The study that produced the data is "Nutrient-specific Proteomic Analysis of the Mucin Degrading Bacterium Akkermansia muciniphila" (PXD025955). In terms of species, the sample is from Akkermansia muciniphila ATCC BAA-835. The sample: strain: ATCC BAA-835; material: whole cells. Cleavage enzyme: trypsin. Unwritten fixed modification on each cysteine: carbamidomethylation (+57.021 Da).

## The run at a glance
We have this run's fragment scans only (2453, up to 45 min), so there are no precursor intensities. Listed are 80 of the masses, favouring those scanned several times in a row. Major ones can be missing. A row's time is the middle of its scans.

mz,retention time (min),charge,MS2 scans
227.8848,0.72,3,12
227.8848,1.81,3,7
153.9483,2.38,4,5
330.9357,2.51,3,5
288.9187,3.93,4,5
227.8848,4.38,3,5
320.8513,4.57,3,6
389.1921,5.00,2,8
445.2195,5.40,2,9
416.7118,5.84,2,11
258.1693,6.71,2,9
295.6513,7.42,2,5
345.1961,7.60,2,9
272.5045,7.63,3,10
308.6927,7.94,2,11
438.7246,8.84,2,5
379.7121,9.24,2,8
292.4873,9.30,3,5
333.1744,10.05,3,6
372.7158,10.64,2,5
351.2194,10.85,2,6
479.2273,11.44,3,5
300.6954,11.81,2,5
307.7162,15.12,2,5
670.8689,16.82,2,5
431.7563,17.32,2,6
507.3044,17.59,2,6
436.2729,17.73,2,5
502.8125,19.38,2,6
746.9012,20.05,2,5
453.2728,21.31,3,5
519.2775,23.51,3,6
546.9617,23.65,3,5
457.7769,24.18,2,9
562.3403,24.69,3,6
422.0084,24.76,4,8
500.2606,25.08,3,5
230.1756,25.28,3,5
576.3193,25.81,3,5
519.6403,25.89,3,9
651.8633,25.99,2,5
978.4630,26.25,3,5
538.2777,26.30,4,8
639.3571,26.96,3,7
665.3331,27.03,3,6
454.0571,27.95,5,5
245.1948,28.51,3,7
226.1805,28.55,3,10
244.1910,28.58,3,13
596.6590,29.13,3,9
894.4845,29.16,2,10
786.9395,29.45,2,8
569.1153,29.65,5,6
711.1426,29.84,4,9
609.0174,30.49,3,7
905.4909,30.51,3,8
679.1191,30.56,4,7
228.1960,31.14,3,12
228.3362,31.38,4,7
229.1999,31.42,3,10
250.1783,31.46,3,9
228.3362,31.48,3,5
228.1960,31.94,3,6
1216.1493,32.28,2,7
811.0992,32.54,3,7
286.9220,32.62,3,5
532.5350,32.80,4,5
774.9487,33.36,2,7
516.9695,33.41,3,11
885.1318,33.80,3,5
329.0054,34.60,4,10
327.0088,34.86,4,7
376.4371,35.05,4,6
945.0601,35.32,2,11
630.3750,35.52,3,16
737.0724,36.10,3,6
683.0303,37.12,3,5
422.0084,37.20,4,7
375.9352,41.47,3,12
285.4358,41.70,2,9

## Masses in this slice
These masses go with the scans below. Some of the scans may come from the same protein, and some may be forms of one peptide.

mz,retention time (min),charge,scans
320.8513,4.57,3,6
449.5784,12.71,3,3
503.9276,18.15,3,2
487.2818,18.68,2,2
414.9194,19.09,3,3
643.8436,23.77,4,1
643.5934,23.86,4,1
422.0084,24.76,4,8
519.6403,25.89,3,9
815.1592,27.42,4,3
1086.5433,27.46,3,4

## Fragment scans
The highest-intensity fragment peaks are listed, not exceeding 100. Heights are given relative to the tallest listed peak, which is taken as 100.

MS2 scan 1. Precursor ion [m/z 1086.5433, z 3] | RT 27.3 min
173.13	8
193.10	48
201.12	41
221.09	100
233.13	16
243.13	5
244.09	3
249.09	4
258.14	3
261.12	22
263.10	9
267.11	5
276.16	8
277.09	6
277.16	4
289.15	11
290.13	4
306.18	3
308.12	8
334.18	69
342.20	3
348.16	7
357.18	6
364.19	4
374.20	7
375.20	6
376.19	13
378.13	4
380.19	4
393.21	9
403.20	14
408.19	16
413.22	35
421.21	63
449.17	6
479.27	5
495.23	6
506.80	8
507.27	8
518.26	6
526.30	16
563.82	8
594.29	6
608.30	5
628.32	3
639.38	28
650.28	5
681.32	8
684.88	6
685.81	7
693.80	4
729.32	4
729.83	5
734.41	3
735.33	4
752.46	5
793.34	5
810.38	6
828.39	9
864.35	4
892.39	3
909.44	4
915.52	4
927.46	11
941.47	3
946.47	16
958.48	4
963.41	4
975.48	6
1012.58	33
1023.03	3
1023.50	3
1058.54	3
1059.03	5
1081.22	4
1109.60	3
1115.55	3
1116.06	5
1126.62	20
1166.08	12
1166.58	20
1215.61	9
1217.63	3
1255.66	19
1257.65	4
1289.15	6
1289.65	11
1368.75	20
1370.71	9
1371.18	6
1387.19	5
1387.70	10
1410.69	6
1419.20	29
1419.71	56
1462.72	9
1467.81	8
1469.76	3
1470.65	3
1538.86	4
Peak annotations: 221.09 b2 | 334.18 b3 | 421.21 b4 | 1419.71 y24^2+i | 193.10 a2 | 201.12 internal-LS | 413.22 y3 | 1012.58 y8 | 1419.20 y24^2 | 639.38 y5 | 261.12 internal-PY | 1166.58 y20^2+i | 1126.62 y9 | 1368.75 y11 | 1255.66 y10 | 408.19 internal-PYF | 233.13 internal-PY-CO | 526.30 y4 | 403.20 b4-H2O | 1166.08 y20^2 | 927.46 b8 | 1289.65 y22^2+i | 1215.61 y21^2 | 828.39 b7 | 393.21 a4 | 1462.72 y25^2 | 276.16 y2 | 681.32 b6 | 506.80 y8^2 | 563.82 y9^2 | 173.13 internal-LS-CO | 1467.81 y12 | 348.16 internal-SPY | 374.20 internal-PYI | 975.48 y25^3 | 684.88 y11^2 | 357.18 internal-LEN | 518.26 b5 | 810.38 b7-H2O | 1410.69 y24-NH3^2 | 1289.15 y22^2 | 267.11 internal-HE | 1116.06 y19^2+i | 608.30 internal-PYFVT | 243.13 internal-LE | 752.46 y6 | 277.16 internal-YL | 909.44 b8-H2O | 915.52 y7 | 380.19 internal-IHE | 249.09 internal-TM[Oxidation] | 378.13 internal-ETM[Oxidation] | 1538.86 y13 | 958.48 y16^2 | 244.09 internal-EN | 1115.55 y19^2 | 306.18 a3 | 734.41 y12^2 | 342.20 internal-VLE | 1109.60 y9-NH3 | 1023.03 y17^2 | 258.14 y2-H2O | 1058.54 y18^2
Top candidate: GYLSPYFVTNAETM[Oxidation]EAVLENPYILIHEK - high

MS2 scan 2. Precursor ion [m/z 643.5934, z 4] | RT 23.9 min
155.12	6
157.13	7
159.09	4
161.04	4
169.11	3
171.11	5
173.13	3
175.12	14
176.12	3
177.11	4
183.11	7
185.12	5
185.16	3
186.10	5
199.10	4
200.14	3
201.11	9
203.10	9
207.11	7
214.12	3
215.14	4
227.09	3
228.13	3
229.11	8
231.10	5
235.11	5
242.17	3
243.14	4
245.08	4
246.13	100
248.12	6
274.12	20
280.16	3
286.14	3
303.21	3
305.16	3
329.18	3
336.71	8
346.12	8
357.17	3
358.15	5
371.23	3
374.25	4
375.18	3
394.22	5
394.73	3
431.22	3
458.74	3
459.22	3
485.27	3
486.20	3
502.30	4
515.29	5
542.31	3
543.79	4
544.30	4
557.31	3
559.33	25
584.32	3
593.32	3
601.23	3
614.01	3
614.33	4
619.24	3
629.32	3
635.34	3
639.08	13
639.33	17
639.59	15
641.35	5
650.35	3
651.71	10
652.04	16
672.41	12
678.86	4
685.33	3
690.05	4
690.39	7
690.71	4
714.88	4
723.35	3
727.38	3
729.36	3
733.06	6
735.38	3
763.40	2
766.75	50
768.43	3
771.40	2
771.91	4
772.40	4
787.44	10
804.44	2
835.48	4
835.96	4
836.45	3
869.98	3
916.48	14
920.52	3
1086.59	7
Peak annotations: 246.13 a2 | 766.75 y21^3 | 559.33 y5 | 274.12 b2 | 639.33 p-NH3^4 | 652.04 y18^3+i | 639.59 p-NH3^4+i | 916.48 y8 | 175.12 y1 | 639.08 p-H2O^4 | 672.41 y6 | 651.71 y18^3 | 787.44 y7 | 203.10 internal-TE-CO | 346.12 internal-TED | 336.71 y6^2 | 690.39 y19^3+i | 1086.59 y10 | 733.06 y20^3 | 171.11 internal-LG | 231.10 internal-TE | 515.29 y9^2 | 394.22 y7^2 | 641.35 y12-H2O^2 | 502.30 y4 | 543.79 y10^2 | 215.14 internal-IT | 245.08 internal-ED | 690.05 y19^3 | 835.48 y15^2 | 374.25 y3 | 714.88 y13^2 | 458.74 y8^2 | 557.31 y15^3 | 286.14 internal-DLG | 303.21 y2 | 593.32 y11^2 | 542.31 y5-NH3 | 614.01 y17^3 | 601.23 b5-H2O | 619.24 b5 | 685.33 b12-NH3^2 | 485.27 internal-KLEN | 920.52 y17^2 | 371.23 internal-KLE | 486.20 b4-H2O | 200.14 internal-AK | 650.35 y12^2 | 214.12 internal-NV | 584.32 y11-H2O^2 | 804.44 y22^3
Top candidate: CITEDLGIKLENVGIEDLGQAKR - high

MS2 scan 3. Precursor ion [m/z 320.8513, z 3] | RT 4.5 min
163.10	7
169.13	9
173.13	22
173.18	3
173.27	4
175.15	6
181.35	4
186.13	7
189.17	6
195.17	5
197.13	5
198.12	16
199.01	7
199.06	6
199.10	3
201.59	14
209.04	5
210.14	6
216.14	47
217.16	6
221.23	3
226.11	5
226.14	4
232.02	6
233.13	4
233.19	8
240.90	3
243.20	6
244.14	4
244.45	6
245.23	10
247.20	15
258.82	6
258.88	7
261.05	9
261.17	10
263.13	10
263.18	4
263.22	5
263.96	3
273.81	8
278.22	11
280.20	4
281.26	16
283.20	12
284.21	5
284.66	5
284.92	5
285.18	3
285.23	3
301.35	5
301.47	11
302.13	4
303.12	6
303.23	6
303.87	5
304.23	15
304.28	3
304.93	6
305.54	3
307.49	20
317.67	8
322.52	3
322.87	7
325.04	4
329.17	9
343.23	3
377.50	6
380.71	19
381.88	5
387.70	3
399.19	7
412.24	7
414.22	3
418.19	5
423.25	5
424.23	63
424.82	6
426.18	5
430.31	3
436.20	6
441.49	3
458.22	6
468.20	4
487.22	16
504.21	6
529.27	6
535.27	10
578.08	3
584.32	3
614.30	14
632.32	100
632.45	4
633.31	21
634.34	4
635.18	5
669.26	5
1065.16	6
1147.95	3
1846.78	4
Peak annotations: 632.32 y6 | 424.23 y8^2 | 216.14 y2-H2O | 173.13 a2 | 380.71 y7^2 | 614.30 y6-H2O | 535.27 y5 | 399.19 internal-PVDS | 436.20 y4 | 418.19 y4-H2O | 263.18 b5^2
Top candidate: ISKPVDSSK - fairly high

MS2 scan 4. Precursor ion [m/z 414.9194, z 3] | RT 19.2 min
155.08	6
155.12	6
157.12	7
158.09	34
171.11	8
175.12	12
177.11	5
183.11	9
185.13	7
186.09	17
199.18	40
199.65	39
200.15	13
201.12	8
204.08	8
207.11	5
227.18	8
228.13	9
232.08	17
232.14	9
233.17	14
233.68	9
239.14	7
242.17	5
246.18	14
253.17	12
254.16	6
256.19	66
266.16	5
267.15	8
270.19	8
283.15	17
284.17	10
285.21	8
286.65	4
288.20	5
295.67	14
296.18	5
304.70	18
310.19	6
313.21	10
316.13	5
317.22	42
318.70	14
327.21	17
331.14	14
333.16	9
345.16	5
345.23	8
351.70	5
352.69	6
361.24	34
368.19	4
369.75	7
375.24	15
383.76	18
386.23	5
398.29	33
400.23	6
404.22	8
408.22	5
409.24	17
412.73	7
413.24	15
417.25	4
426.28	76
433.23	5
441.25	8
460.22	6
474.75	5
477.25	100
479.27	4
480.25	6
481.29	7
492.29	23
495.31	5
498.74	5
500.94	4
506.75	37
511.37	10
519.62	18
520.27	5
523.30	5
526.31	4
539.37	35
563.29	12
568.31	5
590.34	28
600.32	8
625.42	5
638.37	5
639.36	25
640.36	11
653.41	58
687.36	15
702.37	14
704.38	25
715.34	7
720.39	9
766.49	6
Peak annotations: 477.25 y4 | 426.28 b4 | 653.41 b6 | 317.22 y3 | 539.37 b5 | 398.29 a4 | 590.34 y5 | 704.38 y6 | 383.76 b7^2 | 409.24 p-NH3^3 | 327.21 b3 | 687.36 y6-NH3 | 375.24 b7-NH3^2 | 295.67 y5^2 | 331.14 internal-CAV | 318.70 b6-NH3^2 | 246.18 y2 | 253.17 b2-NH3 | 511.37 a5 | 270.19 b2 | 460.22 y4-NH3 | 766.49 b7 | 352.69 y6^2 | 310.19 b3-NH3 | 345.16 internal-ICA
Top candidate: LRGVLNICAVK - high

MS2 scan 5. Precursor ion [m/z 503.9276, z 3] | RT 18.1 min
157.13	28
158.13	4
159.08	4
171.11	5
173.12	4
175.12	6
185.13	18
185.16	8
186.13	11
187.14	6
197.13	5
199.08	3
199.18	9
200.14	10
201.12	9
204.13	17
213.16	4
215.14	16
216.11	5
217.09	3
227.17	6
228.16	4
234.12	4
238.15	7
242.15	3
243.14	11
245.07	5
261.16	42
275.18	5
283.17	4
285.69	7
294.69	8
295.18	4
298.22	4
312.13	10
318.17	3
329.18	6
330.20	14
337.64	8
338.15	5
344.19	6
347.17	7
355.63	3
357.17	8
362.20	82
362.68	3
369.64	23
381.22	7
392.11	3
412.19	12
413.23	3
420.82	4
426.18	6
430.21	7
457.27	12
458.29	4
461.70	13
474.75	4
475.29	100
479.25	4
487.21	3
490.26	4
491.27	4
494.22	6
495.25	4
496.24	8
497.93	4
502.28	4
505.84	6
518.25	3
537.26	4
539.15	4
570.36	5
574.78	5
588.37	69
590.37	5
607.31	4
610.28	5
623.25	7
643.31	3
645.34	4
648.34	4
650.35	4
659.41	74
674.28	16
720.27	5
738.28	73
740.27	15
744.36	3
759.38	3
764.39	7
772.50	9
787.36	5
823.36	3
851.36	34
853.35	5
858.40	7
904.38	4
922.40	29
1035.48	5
Peak annotations: 475.29 y5 | 362.20 y4 | 659.41 y7 | 738.28 b6 | 588.37 y6 | 261.16 y3 | 851.36 b7 | 922.40 b8 | 157.13 internal-IA-CO | 369.64 b6^2 | 185.13 internal-IA | 204.13 y2 | 674.28 b6-CH4SO | 215.14 internal-LT | 330.20 y7^2 | 461.70 b8^2 | 457.27 y5-H2O | 312.13 b5^2 | 200.14 b2 | 772.50 y8 | 294.69 y6^2 | 285.69 y6-H2O^2 | 238.15 y5^2 | 347.17 b3 | 623.25 b5 | 430.21 b4-CH4SO | 858.40 b8-CH4SO | 426.18 b7^2 | 344.19 y4-H2O | 494.22 b4 | 787.36 b7-CH4SO | 720.27 b6-H2O | 574.78 b10^2 | 1035.48 b9 | 245.07 internal-ED | 570.36 y6-H2O | 539.15 internal-M[Oxidation]M[Oxidation]ED | 904.38 b8-H2O | 497.93 p-H2O^3 | 159.08 internal-TG | 518.25 b9^2 | 392.11 internal-M[Oxidation]ED
Top candidate: KAM[Oxidation]M[Oxidation]EDIAILTGGK - high

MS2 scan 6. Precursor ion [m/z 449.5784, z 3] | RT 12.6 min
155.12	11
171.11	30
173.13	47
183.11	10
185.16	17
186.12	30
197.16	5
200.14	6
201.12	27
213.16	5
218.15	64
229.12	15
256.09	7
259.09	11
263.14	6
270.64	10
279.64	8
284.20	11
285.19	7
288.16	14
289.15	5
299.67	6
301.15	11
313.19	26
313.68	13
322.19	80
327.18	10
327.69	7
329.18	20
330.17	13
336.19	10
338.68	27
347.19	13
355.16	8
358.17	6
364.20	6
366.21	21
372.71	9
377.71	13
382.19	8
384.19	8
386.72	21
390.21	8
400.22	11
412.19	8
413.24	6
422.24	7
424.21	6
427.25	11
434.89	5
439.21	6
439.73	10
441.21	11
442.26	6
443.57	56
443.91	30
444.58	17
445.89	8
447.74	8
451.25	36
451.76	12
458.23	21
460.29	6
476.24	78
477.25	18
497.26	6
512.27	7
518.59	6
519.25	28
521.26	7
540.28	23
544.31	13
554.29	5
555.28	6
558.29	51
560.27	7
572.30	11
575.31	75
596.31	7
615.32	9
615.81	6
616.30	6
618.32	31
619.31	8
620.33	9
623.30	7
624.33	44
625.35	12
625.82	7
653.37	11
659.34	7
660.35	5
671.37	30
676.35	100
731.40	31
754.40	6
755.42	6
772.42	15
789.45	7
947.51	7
Peak annotations: 676.35 y6 | 476.24 y4 | 575.31 y5 | 218.15 y2 | 443.57 p-H2O^3 | 558.29 b6 | 624.33 y12^2 | 671.37 b7 | 201.12 y2-NH3 | 338.68 y6^2 | 540.28 b6-H2O | 386.72 b8^2 | 458.23 y4-H2O | 329.18 y3-H2O | 772.42 b8 | 229.12 internal-VE | 288.16 y5^2 | 347.19 y3 | 377.71 b8-H2O^2 | 653.37 b7-H2O | 301.15 internal-GKD | 400.22 b4 | 259.09 internal-EE | 427.25 b9-H2O^2 | 270.64 b6-H2O^2 | 336.19 b7^2 | 327.18 b7-H2O^2 | 615.32 y12-H2O^2 | 279.64 b6^2 | 947.51 y9 | 789.45 y7 | 285.19 b3 | 659.34 y6-NH3 | 754.40 b8-H2O | 615.81 y12-NH3^2
Top candidate: VGKDGTITVEEAK - high

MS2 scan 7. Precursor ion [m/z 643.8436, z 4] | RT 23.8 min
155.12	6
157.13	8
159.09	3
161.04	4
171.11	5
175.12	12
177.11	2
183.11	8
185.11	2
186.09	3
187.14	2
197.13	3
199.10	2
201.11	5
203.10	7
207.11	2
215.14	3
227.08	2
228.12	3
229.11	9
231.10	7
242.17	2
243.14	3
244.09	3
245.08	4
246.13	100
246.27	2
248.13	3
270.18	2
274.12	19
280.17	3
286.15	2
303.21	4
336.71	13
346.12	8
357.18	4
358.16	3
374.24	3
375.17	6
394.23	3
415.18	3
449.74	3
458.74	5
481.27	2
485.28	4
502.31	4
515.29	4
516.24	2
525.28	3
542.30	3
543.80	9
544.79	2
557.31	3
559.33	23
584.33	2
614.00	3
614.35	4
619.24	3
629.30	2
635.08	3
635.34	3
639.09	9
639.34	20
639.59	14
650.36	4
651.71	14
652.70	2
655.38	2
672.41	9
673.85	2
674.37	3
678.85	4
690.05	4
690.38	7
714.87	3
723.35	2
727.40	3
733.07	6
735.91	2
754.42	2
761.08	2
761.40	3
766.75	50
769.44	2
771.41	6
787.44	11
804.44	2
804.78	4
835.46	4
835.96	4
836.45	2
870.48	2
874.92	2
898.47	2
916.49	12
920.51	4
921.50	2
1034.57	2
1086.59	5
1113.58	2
Peak annotations: 246.13 a2 | 766.75 y21^3 | 559.33 y5 | 639.34 p-NH3^4 | 274.12 b2 | 651.71 y18^3 | 639.59 p-NH3^4+i | 336.71 y6^2 | 916.49 y8 | 175.12 y1 | 787.44 y7 | 672.41 y6 | 543.80 y10^2 | 639.09 p-H2O^4 | 346.12 internal-TED | 231.10 internal-TE | 203.10 internal-TE-CO | 733.07 y20^3 | 375.17 b3 | 771.41 y14^2 | 1086.59 y10 | 171.11 internal-LG | 458.74 y8^2 | 835.96 y15^2+i | 502.31 y4 | 485.28 y4-NH3 | 920.51 y17^2 | 690.05 y19^3 | 835.46 y15^2 | 357.18 internal-LEN | 303.21 y2 | 515.29 y9^2 | 650.36 y12^2 | 804.78 y22^3+i | 557.31 y15^3 | 280.17 y5^2 | 394.23 y7^2 | 449.74 y8-H2O^2 | 374.24 y3 | 243.14 y4-NH3^2 | 619.24 b5 | 215.14 internal-IT | 714.87 y13^2 | 542.30 y5-NH3 | 415.18 internal-EDLG | 584.33 y11-H2O^2 | 1034.57 y19^2 | 270.18 internal-VGI | 655.38 y6-NH3 | 898.47 y8-H2O | 804.44 y22^3
Top candidate: CITEDLGIKLENVGIEDLGQAKR at M+1 - high

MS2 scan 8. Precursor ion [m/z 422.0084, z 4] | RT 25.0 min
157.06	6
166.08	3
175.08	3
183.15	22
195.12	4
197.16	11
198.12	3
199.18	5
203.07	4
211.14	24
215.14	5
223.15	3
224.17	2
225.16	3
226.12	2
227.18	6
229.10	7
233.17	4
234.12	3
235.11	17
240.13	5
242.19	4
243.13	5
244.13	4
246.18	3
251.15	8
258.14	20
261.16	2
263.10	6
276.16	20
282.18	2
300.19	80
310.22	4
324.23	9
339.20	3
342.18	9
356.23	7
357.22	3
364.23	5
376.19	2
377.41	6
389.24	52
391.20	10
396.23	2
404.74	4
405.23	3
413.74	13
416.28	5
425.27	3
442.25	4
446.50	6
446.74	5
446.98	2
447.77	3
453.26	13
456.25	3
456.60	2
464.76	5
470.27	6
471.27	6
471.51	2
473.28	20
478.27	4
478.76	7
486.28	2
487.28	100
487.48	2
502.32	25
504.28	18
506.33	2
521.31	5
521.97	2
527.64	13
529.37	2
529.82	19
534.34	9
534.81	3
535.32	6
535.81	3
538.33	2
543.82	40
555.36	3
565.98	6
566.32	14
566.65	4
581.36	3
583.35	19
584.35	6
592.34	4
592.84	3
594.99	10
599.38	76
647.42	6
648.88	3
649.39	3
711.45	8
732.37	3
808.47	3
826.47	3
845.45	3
Peak annotations: 487.28 b8^2 | 300.19 y5^2 | 599.38 y5 | 389.24 y3 | 543.82 b9^2 | 502.32 y4 | 211.14 internal-LP | 183.15 internal-LP-CO | 276.16 y2 | 258.14 y2-H2O | 583.35 b5 | 504.28 internal-LKDF | 235.11 internal-DF-CO | 566.32 b5-NH3 | 413.74 b7^2 | 324.23 internal-LPL | 342.18 internal-INN | 711.45 b6 | 478.76 b8-NH3^2 | 356.23 b3 | 227.18 internal-LL | 263.10 internal-DF | 470.27 b4 | 243.13 internal-LE | 199.18 internal-LL-CO | 215.14 internal-LE-CO | 242.19 b2 | 478.27 b8-H2O^2 | 404.74 b7-H2O^2 | 195.12 y3^2 | 592.34 b10^2 | 826.47 b7 | 648.88 b11^2 | 405.23 b7-NH3^2 | 339.20 b3-NH3 | 808.47 b7-H2O | 534.81 b9-H2O^2 | 376.19 internal-DFL | 224.17 b2-H2O
Top candidate: KINNLKDFLPLLEK - high

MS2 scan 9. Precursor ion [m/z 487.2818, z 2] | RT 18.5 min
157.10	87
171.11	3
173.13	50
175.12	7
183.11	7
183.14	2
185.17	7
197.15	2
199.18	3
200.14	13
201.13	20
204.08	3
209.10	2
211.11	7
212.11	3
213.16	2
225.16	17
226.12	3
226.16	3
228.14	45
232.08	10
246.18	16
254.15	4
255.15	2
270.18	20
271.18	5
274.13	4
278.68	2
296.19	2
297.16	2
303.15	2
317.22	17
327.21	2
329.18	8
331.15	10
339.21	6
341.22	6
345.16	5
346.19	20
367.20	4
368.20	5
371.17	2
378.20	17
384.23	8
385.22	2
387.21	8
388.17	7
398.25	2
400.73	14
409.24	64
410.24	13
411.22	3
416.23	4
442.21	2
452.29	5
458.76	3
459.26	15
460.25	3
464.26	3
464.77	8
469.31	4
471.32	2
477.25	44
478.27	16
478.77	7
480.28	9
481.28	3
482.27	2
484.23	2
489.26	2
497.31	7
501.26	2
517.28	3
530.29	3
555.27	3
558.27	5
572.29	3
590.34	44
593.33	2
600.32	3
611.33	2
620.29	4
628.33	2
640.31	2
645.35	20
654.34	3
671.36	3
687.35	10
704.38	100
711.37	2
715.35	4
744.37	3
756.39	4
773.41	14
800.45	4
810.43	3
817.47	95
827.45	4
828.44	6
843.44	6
Relative to scan 4, this peptide measures about 269.19 Da lighter. The peaks in common include that scan's y2, y3, y4, y5 and y6. Shifted by that mass: scan 4's b4 to 157.10 (b2 here), b5 to 270.18 (b3 here), b6 to 384.23 (b4 here), b7 to 497.31 (b5 here).
Peak annotations: 704.38 y6 | 817.47 y7 | 157.10 b2 | 409.24 y7^2 | 228.14 internal-LN | 590.34 y5 | 477.25 y4 | 270.18 b3 | 317.22 y3 | 246.18 y2 | 400.73 y7-NH3^2 | 200.14 internal-LN-CO | 331.15 internal-CAV | 687.35 y6-NH3 | 232.08 internal-CA | 480.28 b5-NH3 | 384.23 b4 | 497.31 b5 | 478.77 p-NH3^2 | 185.17 internal-VL-CO | 341.22 internal-LNI | 345.16 internal-ICA | 827.45 b8 | 274.13 internal-IC | 800.45 y7-NH3 | 367.20 b4-NH3 | 640.31 b6-NH3 | 501.26 internal-LNIC | 213.16 internal-VL
Top candidate: GVLNICAVK - high

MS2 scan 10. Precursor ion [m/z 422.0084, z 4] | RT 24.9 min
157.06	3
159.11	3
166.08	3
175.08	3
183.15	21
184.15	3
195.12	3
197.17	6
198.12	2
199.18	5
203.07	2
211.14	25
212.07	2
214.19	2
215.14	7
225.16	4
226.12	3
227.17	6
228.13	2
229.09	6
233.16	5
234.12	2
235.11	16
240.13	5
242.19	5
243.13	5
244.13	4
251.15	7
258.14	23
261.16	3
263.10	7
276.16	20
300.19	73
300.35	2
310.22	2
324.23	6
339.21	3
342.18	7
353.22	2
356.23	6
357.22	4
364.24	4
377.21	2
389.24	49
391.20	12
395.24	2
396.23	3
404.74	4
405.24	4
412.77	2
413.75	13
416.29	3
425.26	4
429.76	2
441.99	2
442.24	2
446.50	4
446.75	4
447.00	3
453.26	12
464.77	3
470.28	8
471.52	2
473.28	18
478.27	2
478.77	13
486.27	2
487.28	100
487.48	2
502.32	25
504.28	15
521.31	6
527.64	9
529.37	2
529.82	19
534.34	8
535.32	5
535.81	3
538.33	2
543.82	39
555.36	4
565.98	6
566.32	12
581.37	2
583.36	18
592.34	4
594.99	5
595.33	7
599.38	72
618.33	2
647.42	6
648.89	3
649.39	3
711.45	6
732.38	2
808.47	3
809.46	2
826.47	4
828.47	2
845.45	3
The same precursor as scan 8 and at about the same time. Recurring here: scan 8's b10^2, b11^2, y2, y3, y3^2, y4, y5 and y5^2.
Peak annotations: 487.28 b8^2 | 300.19 y5^2 | 599.38 y5 | 389.24 y3 | 543.82 b9^2 | 211.14 internal-LP | 502.32 y4 | 258.14 y2-H2O | 183.15 internal-LP-CO | 276.16 y2 | 583.36 b5 | 235.11 internal-DF-CO | 504.28 internal-LKDF | 478.77 b8-NH3^2 | 413.75 b7^2 | 391.20 internal-KDF | 566.32 b5-NH3 | 470.28 b4 | 342.18 internal-INN | 215.14 internal-LE-CO | 263.10 internal-DF | 227.17 internal-LL | 324.23 internal-LPL | 356.23 b3 | 711.45 b6 | 229.09 internal-NN | 243.13 internal-LE | 233.16 internal-FL-CO | 199.18 internal-LL-CO | 242.19 b2 | 225.16 b2-NH3 | 244.13 internal-KD | 405.24 b7-NH3^2 | 404.74 b7-H2O^2 | 555.36 a5 | 826.47 b7 | 592.34 b10^2 | 649.39 b11^2+i | 195.12 y3^2 | 648.89 b11^2 | 261.16 internal-FL | 339.21 b3-NH3 | 808.47 b7-H2O | 395.24 b10^3 | 214.19 a2 | 228.13 internal-IN | 581.37 y5-H2O | 478.27 b8-H2O^2 | 809.46 b7-NH3
Top candidate: KINNLKDFLPLLEK - high

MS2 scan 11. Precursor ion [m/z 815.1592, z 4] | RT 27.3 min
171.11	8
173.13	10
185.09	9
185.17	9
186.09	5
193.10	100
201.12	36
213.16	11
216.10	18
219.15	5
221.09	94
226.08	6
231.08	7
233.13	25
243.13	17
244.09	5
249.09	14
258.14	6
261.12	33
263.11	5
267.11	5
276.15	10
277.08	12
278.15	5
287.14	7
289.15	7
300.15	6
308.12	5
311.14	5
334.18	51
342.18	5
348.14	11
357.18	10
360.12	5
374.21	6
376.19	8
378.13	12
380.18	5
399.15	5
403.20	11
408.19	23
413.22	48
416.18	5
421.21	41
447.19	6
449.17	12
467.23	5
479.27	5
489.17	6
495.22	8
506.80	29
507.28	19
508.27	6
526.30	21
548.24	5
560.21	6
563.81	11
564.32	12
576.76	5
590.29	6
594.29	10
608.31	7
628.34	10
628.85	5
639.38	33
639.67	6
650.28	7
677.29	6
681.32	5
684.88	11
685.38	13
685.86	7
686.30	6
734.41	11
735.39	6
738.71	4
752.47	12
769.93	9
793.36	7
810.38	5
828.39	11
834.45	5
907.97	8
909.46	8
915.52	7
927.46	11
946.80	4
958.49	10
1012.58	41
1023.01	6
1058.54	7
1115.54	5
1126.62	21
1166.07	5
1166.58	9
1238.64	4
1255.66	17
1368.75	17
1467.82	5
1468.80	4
The same neutral mass as scan 1, in a different charge state and at about the same time. Shared peaks include scan 1's y11^2, y12, y12^2, y16^2, y17^2, y18^2, y19^2 and y20^2.
Peak annotations: 193.10 a2 | 221.09 b2 | 334.18 b3 | 413.22 y3 | 1012.58 y8 | 421.21 b4 | 201.12 internal-LS | 639.38 y5 | 261.12 internal-PY | 506.80 y8^2 | 233.13 internal-PY-CO | 408.19 internal-PYF | 1126.62 y9 | 526.30 y4 | 216.10 internal-TN | 1255.66 y10 | 1368.75 y11 | 243.13 internal-LE | 249.09 internal-TM[Oxidation] | 685.38 y11^2+i | 752.47 y6 | 378.13 internal-ETM[Oxidation] | 277.08 internal-M[Oxidation]E | 449.17 internal-AETM[Oxidation] | 564.32 y9^2+i | 927.46 b8 | 684.88 y11^2 | 734.41 y12^2 | 563.81 y9^2 | 828.39 b7 | 213.16 internal-VL | 403.20 b4-H2O | 357.18 internal-LEN | 958.49 y16^2 | 173.13 internal-LS-CO | 276.15 y2 | 628.34 y10^2 | 185.09 internal-SP | 1166.58 y20^2+i | 769.93 y13^2 | 185.17 internal-VL-CO | 171.11 internal-AV | 907.97 y15^2 | 495.22 internal-SPYF | 909.46 b8-H2O | 915.52 y7 | 1058.54 y18^2 | 608.31 internal-PYFVT | 231.08 internal-TM[Oxidation]-H2O | 374.21 internal-PYI | 1023.01 y17^2 | 258.14 y2-H2O | 226.08 internal-EN-H2O | 834.45 y14^2 | 1115.54 y19^2 | 360.12 internal-ETM[Oxidation]-H2O | 810.38 b7-H2O | 681.32 b6 | 244.09 internal-EN | 1467.82 y12 | 1166.07 y20^2 | 416.18 internal-TNAE | 1238.64 y10-NH3
Top candidate: GYLSPYFVTNAETM[Oxidation]EAVLENPYILIHEK - high

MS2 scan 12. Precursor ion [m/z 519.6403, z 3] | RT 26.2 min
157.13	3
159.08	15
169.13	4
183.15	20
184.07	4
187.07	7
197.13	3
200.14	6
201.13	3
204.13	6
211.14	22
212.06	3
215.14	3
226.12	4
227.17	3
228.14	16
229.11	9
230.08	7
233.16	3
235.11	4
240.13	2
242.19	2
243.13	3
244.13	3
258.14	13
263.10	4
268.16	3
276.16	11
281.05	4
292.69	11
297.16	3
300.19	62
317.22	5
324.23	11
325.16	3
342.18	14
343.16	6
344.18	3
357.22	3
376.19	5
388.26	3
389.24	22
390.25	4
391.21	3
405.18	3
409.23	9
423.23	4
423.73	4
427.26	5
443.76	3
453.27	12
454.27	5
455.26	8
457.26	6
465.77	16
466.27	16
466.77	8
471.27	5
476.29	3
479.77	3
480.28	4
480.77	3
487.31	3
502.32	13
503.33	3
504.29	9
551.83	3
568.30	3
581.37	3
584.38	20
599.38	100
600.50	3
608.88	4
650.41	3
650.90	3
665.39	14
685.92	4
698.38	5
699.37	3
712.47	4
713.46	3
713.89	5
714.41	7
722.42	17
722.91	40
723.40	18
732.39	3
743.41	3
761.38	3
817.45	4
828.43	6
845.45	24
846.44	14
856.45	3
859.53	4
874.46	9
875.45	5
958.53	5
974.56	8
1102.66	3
Against scan 8, this peptide measures about 128.11 Da lighter. The peaks in common include scan 8's y2, y3, y4, y5 and y5^2. Moved by the same mass, divided by the ion's charge: that scan's b7 to 698.38 (b6 here), b8^2 to 423.23 (b7^2 here), b9^2 to 479.77 (b8^2 here).
Peak annotations: 599.38 y5 | 300.19 y5^2 | 845.45 b7 | 211.14 internal-LP | 389.24 y3 | 183.15 internal-LP-CO | 722.42 y12^2 | 228.14 b2 | 665.39 y11^2 | 342.18 b3 | 258.14 y2-H2O | 502.32 y4 | 453.27 internal-PLLE | 276.16 y2 | 324.23 internal-LPL | 974.56 y8 | 455.26 b4 | 200.14 a2 | 828.43 b7-NH3 | 958.53 b8 | 698.38 b6 | 713.89 y12-NH3^2 | 427.26 a4 | 859.53 y7 | 263.10 internal-DF | 423.23 b7^2 | 817.45 a7 | 235.11 internal-DF-CO | 712.47 y6 | 243.13 internal-LE | 581.37 y5-H2O | 479.77 b8^2 | 551.83 y9^2 | 1102.66 y9 | 227.17 internal-LL | 242.19 internal-LK
Top candidate: INNLKDFLPLLEK - high

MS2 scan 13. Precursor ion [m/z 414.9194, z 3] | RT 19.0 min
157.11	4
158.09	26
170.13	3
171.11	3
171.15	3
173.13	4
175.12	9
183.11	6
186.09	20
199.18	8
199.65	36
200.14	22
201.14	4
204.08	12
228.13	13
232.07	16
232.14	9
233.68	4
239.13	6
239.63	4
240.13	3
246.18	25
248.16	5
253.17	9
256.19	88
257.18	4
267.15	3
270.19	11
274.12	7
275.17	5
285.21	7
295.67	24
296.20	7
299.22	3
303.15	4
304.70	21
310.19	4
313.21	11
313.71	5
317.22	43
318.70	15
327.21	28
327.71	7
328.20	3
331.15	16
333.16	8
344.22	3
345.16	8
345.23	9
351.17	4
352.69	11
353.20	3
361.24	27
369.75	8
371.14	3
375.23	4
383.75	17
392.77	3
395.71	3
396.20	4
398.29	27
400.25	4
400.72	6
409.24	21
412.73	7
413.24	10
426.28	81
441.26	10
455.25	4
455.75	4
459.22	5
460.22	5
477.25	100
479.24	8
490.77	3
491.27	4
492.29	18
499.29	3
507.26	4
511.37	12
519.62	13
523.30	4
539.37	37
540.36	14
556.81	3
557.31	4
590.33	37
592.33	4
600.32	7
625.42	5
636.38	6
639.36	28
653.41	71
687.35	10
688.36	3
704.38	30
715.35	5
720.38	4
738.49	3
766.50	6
The same precursor as scan 4 and at about the same time. The peaks in common include scan 4's b7^2, y2, y3, y4, y5, y5^2, y6 and y6^2.
Peak annotations: 477.25 y4 | 426.28 b4 | 653.41 b6 | 317.22 y3 | 539.37 b5 | 590.33 y5 | 704.38 y6 | 327.21 b3 | 398.29 a4 | 246.18 y2 | 295.67 y5^2 | 383.75 b7^2 | 232.07 internal-CA | 331.15 internal-CAV | 318.70 b6-NH3^2 | 228.13 internal-LN | 204.08 internal-CA-CO | 511.37 a5 | 352.69 y6^2 | 270.19 b2 | 687.35 y6-NH3 | 253.17 b2-NH3 | 274.12 internal-IC | 766.50 b7 | 636.38 b6-NH3 | 400.72 y7-NH3^2 | 625.42 a6 | 460.22 y4-NH3 | 310.19 b3-NH3 | 375.23 b7-NH3^2 | 455.25 b8-NH3^2 | 557.31 y10-NH3^2+i | 171.11 internal-AV | 490.77 b9-NH3^2 | 556.81 y10-NH3^2 | 299.22 a3 | 499.29 b9^2
Top candidate: LRGVLNICAVK - high

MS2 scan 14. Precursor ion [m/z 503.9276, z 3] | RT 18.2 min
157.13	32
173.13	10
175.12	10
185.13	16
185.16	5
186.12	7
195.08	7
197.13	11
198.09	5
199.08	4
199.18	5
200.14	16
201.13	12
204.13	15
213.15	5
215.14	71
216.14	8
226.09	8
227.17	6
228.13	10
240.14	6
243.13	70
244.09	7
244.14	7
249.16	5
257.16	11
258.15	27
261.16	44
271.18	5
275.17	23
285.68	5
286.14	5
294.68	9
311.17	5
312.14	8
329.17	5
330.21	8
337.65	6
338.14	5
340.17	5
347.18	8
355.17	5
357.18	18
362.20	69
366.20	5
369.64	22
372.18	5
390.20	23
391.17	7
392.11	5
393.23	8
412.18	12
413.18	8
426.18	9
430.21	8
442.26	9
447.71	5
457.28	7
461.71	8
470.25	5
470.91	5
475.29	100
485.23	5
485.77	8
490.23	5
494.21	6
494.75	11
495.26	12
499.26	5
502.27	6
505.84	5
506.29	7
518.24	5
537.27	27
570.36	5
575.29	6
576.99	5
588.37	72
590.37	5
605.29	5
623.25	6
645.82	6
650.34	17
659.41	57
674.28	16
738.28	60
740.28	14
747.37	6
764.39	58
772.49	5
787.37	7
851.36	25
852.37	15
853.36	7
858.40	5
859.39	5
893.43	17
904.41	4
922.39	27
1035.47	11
The same precursor as scan 5 and at about the same time. Recurring here: that scan's y3, y4, y5, y6, y6^2, y7, y7^2 and y8.
Peak annotations: 475.29 y5 | 588.37 y6 | 215.14 internal-LT | 362.20 y4 | 738.28 b6 | 659.41 y7 | 261.16 y3 | 157.13 internal-IA-CO | 922.39 b8 | 851.36 b7 | 369.64 b6^2 | 200.14 b2 | 674.28 b6-CH4SO | 185.13 internal-IA | 204.13 y2 | 1035.47 b9 | 197.13 internal-LT-H2O | 294.68 y6^2 | 426.18 b7^2 | 430.21 b4-CH4SO | 330.21 y7^2 | 461.71 b8^2 | 347.18 b3 | 457.28 y5-H2O | 186.12 y2-H2O | 494.21 b4 | 623.25 b5 | 227.17 internal-IL | 518.24 b9^2 | 392.11 internal-M[Oxidation]ED | 772.49 y8 | 285.68 y6-H2O^2 | 858.40 b8-CH4SO | 570.36 y6-H2O
Top candidate: KAM[Oxidation]M[Oxidation]EDIAILTGGK - high

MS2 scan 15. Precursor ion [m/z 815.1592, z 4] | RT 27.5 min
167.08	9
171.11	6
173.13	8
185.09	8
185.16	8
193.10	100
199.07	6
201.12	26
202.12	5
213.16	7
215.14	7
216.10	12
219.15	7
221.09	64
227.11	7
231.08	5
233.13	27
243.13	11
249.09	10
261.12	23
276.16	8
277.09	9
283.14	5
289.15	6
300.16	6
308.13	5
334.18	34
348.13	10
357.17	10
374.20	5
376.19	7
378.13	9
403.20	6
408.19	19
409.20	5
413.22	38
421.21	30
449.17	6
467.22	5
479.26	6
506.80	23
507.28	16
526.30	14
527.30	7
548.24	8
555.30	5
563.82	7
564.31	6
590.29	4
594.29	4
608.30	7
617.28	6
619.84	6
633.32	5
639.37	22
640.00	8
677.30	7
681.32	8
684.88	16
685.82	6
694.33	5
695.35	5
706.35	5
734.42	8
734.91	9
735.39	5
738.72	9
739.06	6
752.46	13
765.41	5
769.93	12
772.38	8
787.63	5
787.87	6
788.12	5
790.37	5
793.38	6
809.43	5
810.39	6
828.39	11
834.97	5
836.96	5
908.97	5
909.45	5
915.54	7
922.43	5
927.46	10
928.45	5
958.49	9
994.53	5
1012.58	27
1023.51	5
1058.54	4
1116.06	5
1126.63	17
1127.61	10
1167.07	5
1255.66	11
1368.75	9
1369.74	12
Same precursor as scan 11 and at about the same time. Shared peaks include scan 11's y9^2, y10, y11, y11^2, y12^2, y13^2, y16^2 and y18^2.
Peak annotations: 193.10 a2 | 221.09 b2 | 413.22 y3 | 334.18 b3 | 421.21 b4 | 1012.58 y8 | 233.13 internal-PY-CO | 201.12 internal-LS | 261.12 internal-PY | 506.80 y8^2 | 1126.63 y9 | 684.88 y11^2 | 526.30 y4 | 752.46 y6 | 769.93 y13^2 | 216.10 internal-TN | 828.39 b7 | 1255.66 y10 | 243.13 internal-LE | 927.46 b8 | 167.08 internal-SP-H2O | 1368.75 y11 | 277.09 internal-M[Oxidation]E | 958.49 y16^2 | 734.42 y12^2 | 681.32 b6 | 276.16 y2 | 185.09 internal-SP | 563.82 y9^2 | 215.14 internal-LE-CO | 915.54 y7 | 171.11 internal-AV | 810.39 b7-H2O | 403.20 b4-H2O | 909.45 b8-H2O | 555.30 y9-NH3^2 | 1058.54 y18^2
Top candidate: GYLSPYFVTNAETM[Oxidation]EAVLENPYILIHEK - high

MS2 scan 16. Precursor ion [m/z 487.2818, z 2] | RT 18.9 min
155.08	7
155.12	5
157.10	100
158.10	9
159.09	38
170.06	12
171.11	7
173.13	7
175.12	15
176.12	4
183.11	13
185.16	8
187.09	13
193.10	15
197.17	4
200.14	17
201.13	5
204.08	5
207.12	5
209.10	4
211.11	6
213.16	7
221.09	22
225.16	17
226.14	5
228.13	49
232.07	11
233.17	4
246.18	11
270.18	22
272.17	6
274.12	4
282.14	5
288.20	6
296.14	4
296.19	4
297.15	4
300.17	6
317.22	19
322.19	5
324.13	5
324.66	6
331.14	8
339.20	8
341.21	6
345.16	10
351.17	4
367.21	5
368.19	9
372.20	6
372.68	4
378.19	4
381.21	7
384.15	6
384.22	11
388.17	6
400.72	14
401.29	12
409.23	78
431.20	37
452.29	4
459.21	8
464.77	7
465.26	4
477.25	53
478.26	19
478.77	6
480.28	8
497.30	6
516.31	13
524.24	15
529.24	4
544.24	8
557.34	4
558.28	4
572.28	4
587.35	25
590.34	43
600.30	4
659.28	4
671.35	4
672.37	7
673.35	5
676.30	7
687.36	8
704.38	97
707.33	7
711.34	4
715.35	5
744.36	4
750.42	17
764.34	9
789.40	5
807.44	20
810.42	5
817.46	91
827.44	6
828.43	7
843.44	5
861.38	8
Same precursor as scan 9 and at about the same time. Shared peaks include scan 9's b8, y2, y3, y4, y5, y6, y7 and y7^2.
Peak annotations: 157.10 b2 | 704.38 y6 | 817.46 y7 | 409.23 y7^2 | 477.25 y4 | 228.13 internal-LN | 590.34 y5 | 270.18 b3 | 317.22 y3 | 200.14 internal-LN-CO | 400.72 y7-NH3^2 | 232.07 internal-CA | 246.18 y2 | 384.22 b4 | 345.16 internal-ICA | 185.16 internal-VL-CO | 331.14 internal-CAV | 480.28 b5-NH3 | 687.36 y6-NH3 | 213.16 internal-VL | 827.44 b8 | 497.30 b5 | 478.77 p-NH3^2 | 204.08 internal-CA-CO | 810.42 b8-NH3 | 711.34 b7-NH3 | 274.12 internal-IC
Top candidate: GVLNICAVK - high

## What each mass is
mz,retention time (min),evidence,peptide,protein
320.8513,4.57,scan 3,ISKPVDSSK,groEL
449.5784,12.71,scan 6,VGKDGTITVEEAK,groEL
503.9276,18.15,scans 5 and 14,KAM[Oxidation]M[Oxidation]EDIAILTGGK,groEL
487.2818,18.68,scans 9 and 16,GVLNICAVK,groEL
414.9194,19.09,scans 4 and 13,LRGVLNICAVK,groEL
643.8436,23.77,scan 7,CITEDLGIKLENVGIEDLGQAKR at M+1,groEL
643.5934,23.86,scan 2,CITEDLGIKLENVGIEDLGQAKR,groEL
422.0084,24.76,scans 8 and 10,KINNLKDFLPLLEK,groEL
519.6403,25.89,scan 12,INNLKDFLPLLEK,groEL
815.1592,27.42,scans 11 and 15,GYLSPYFVTNAETM[Oxidation]EAVLENPYILIHEK,groEL
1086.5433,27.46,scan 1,GYLSPYFVTNAETM[Oxidation]EAVLENPYILIHEK,groEL

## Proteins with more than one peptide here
- Scans 1, 2, 3, 4, 5, 6, 7, 8, 9, 10, 11, 12, 13, 14, 15 and 16: 9 peptides of Chaperonin GroEL (groEL, B2UKV8). These scans cover residues 133-141, 168-180, 197-238, 266-276 and 285-321 of its 550 residues.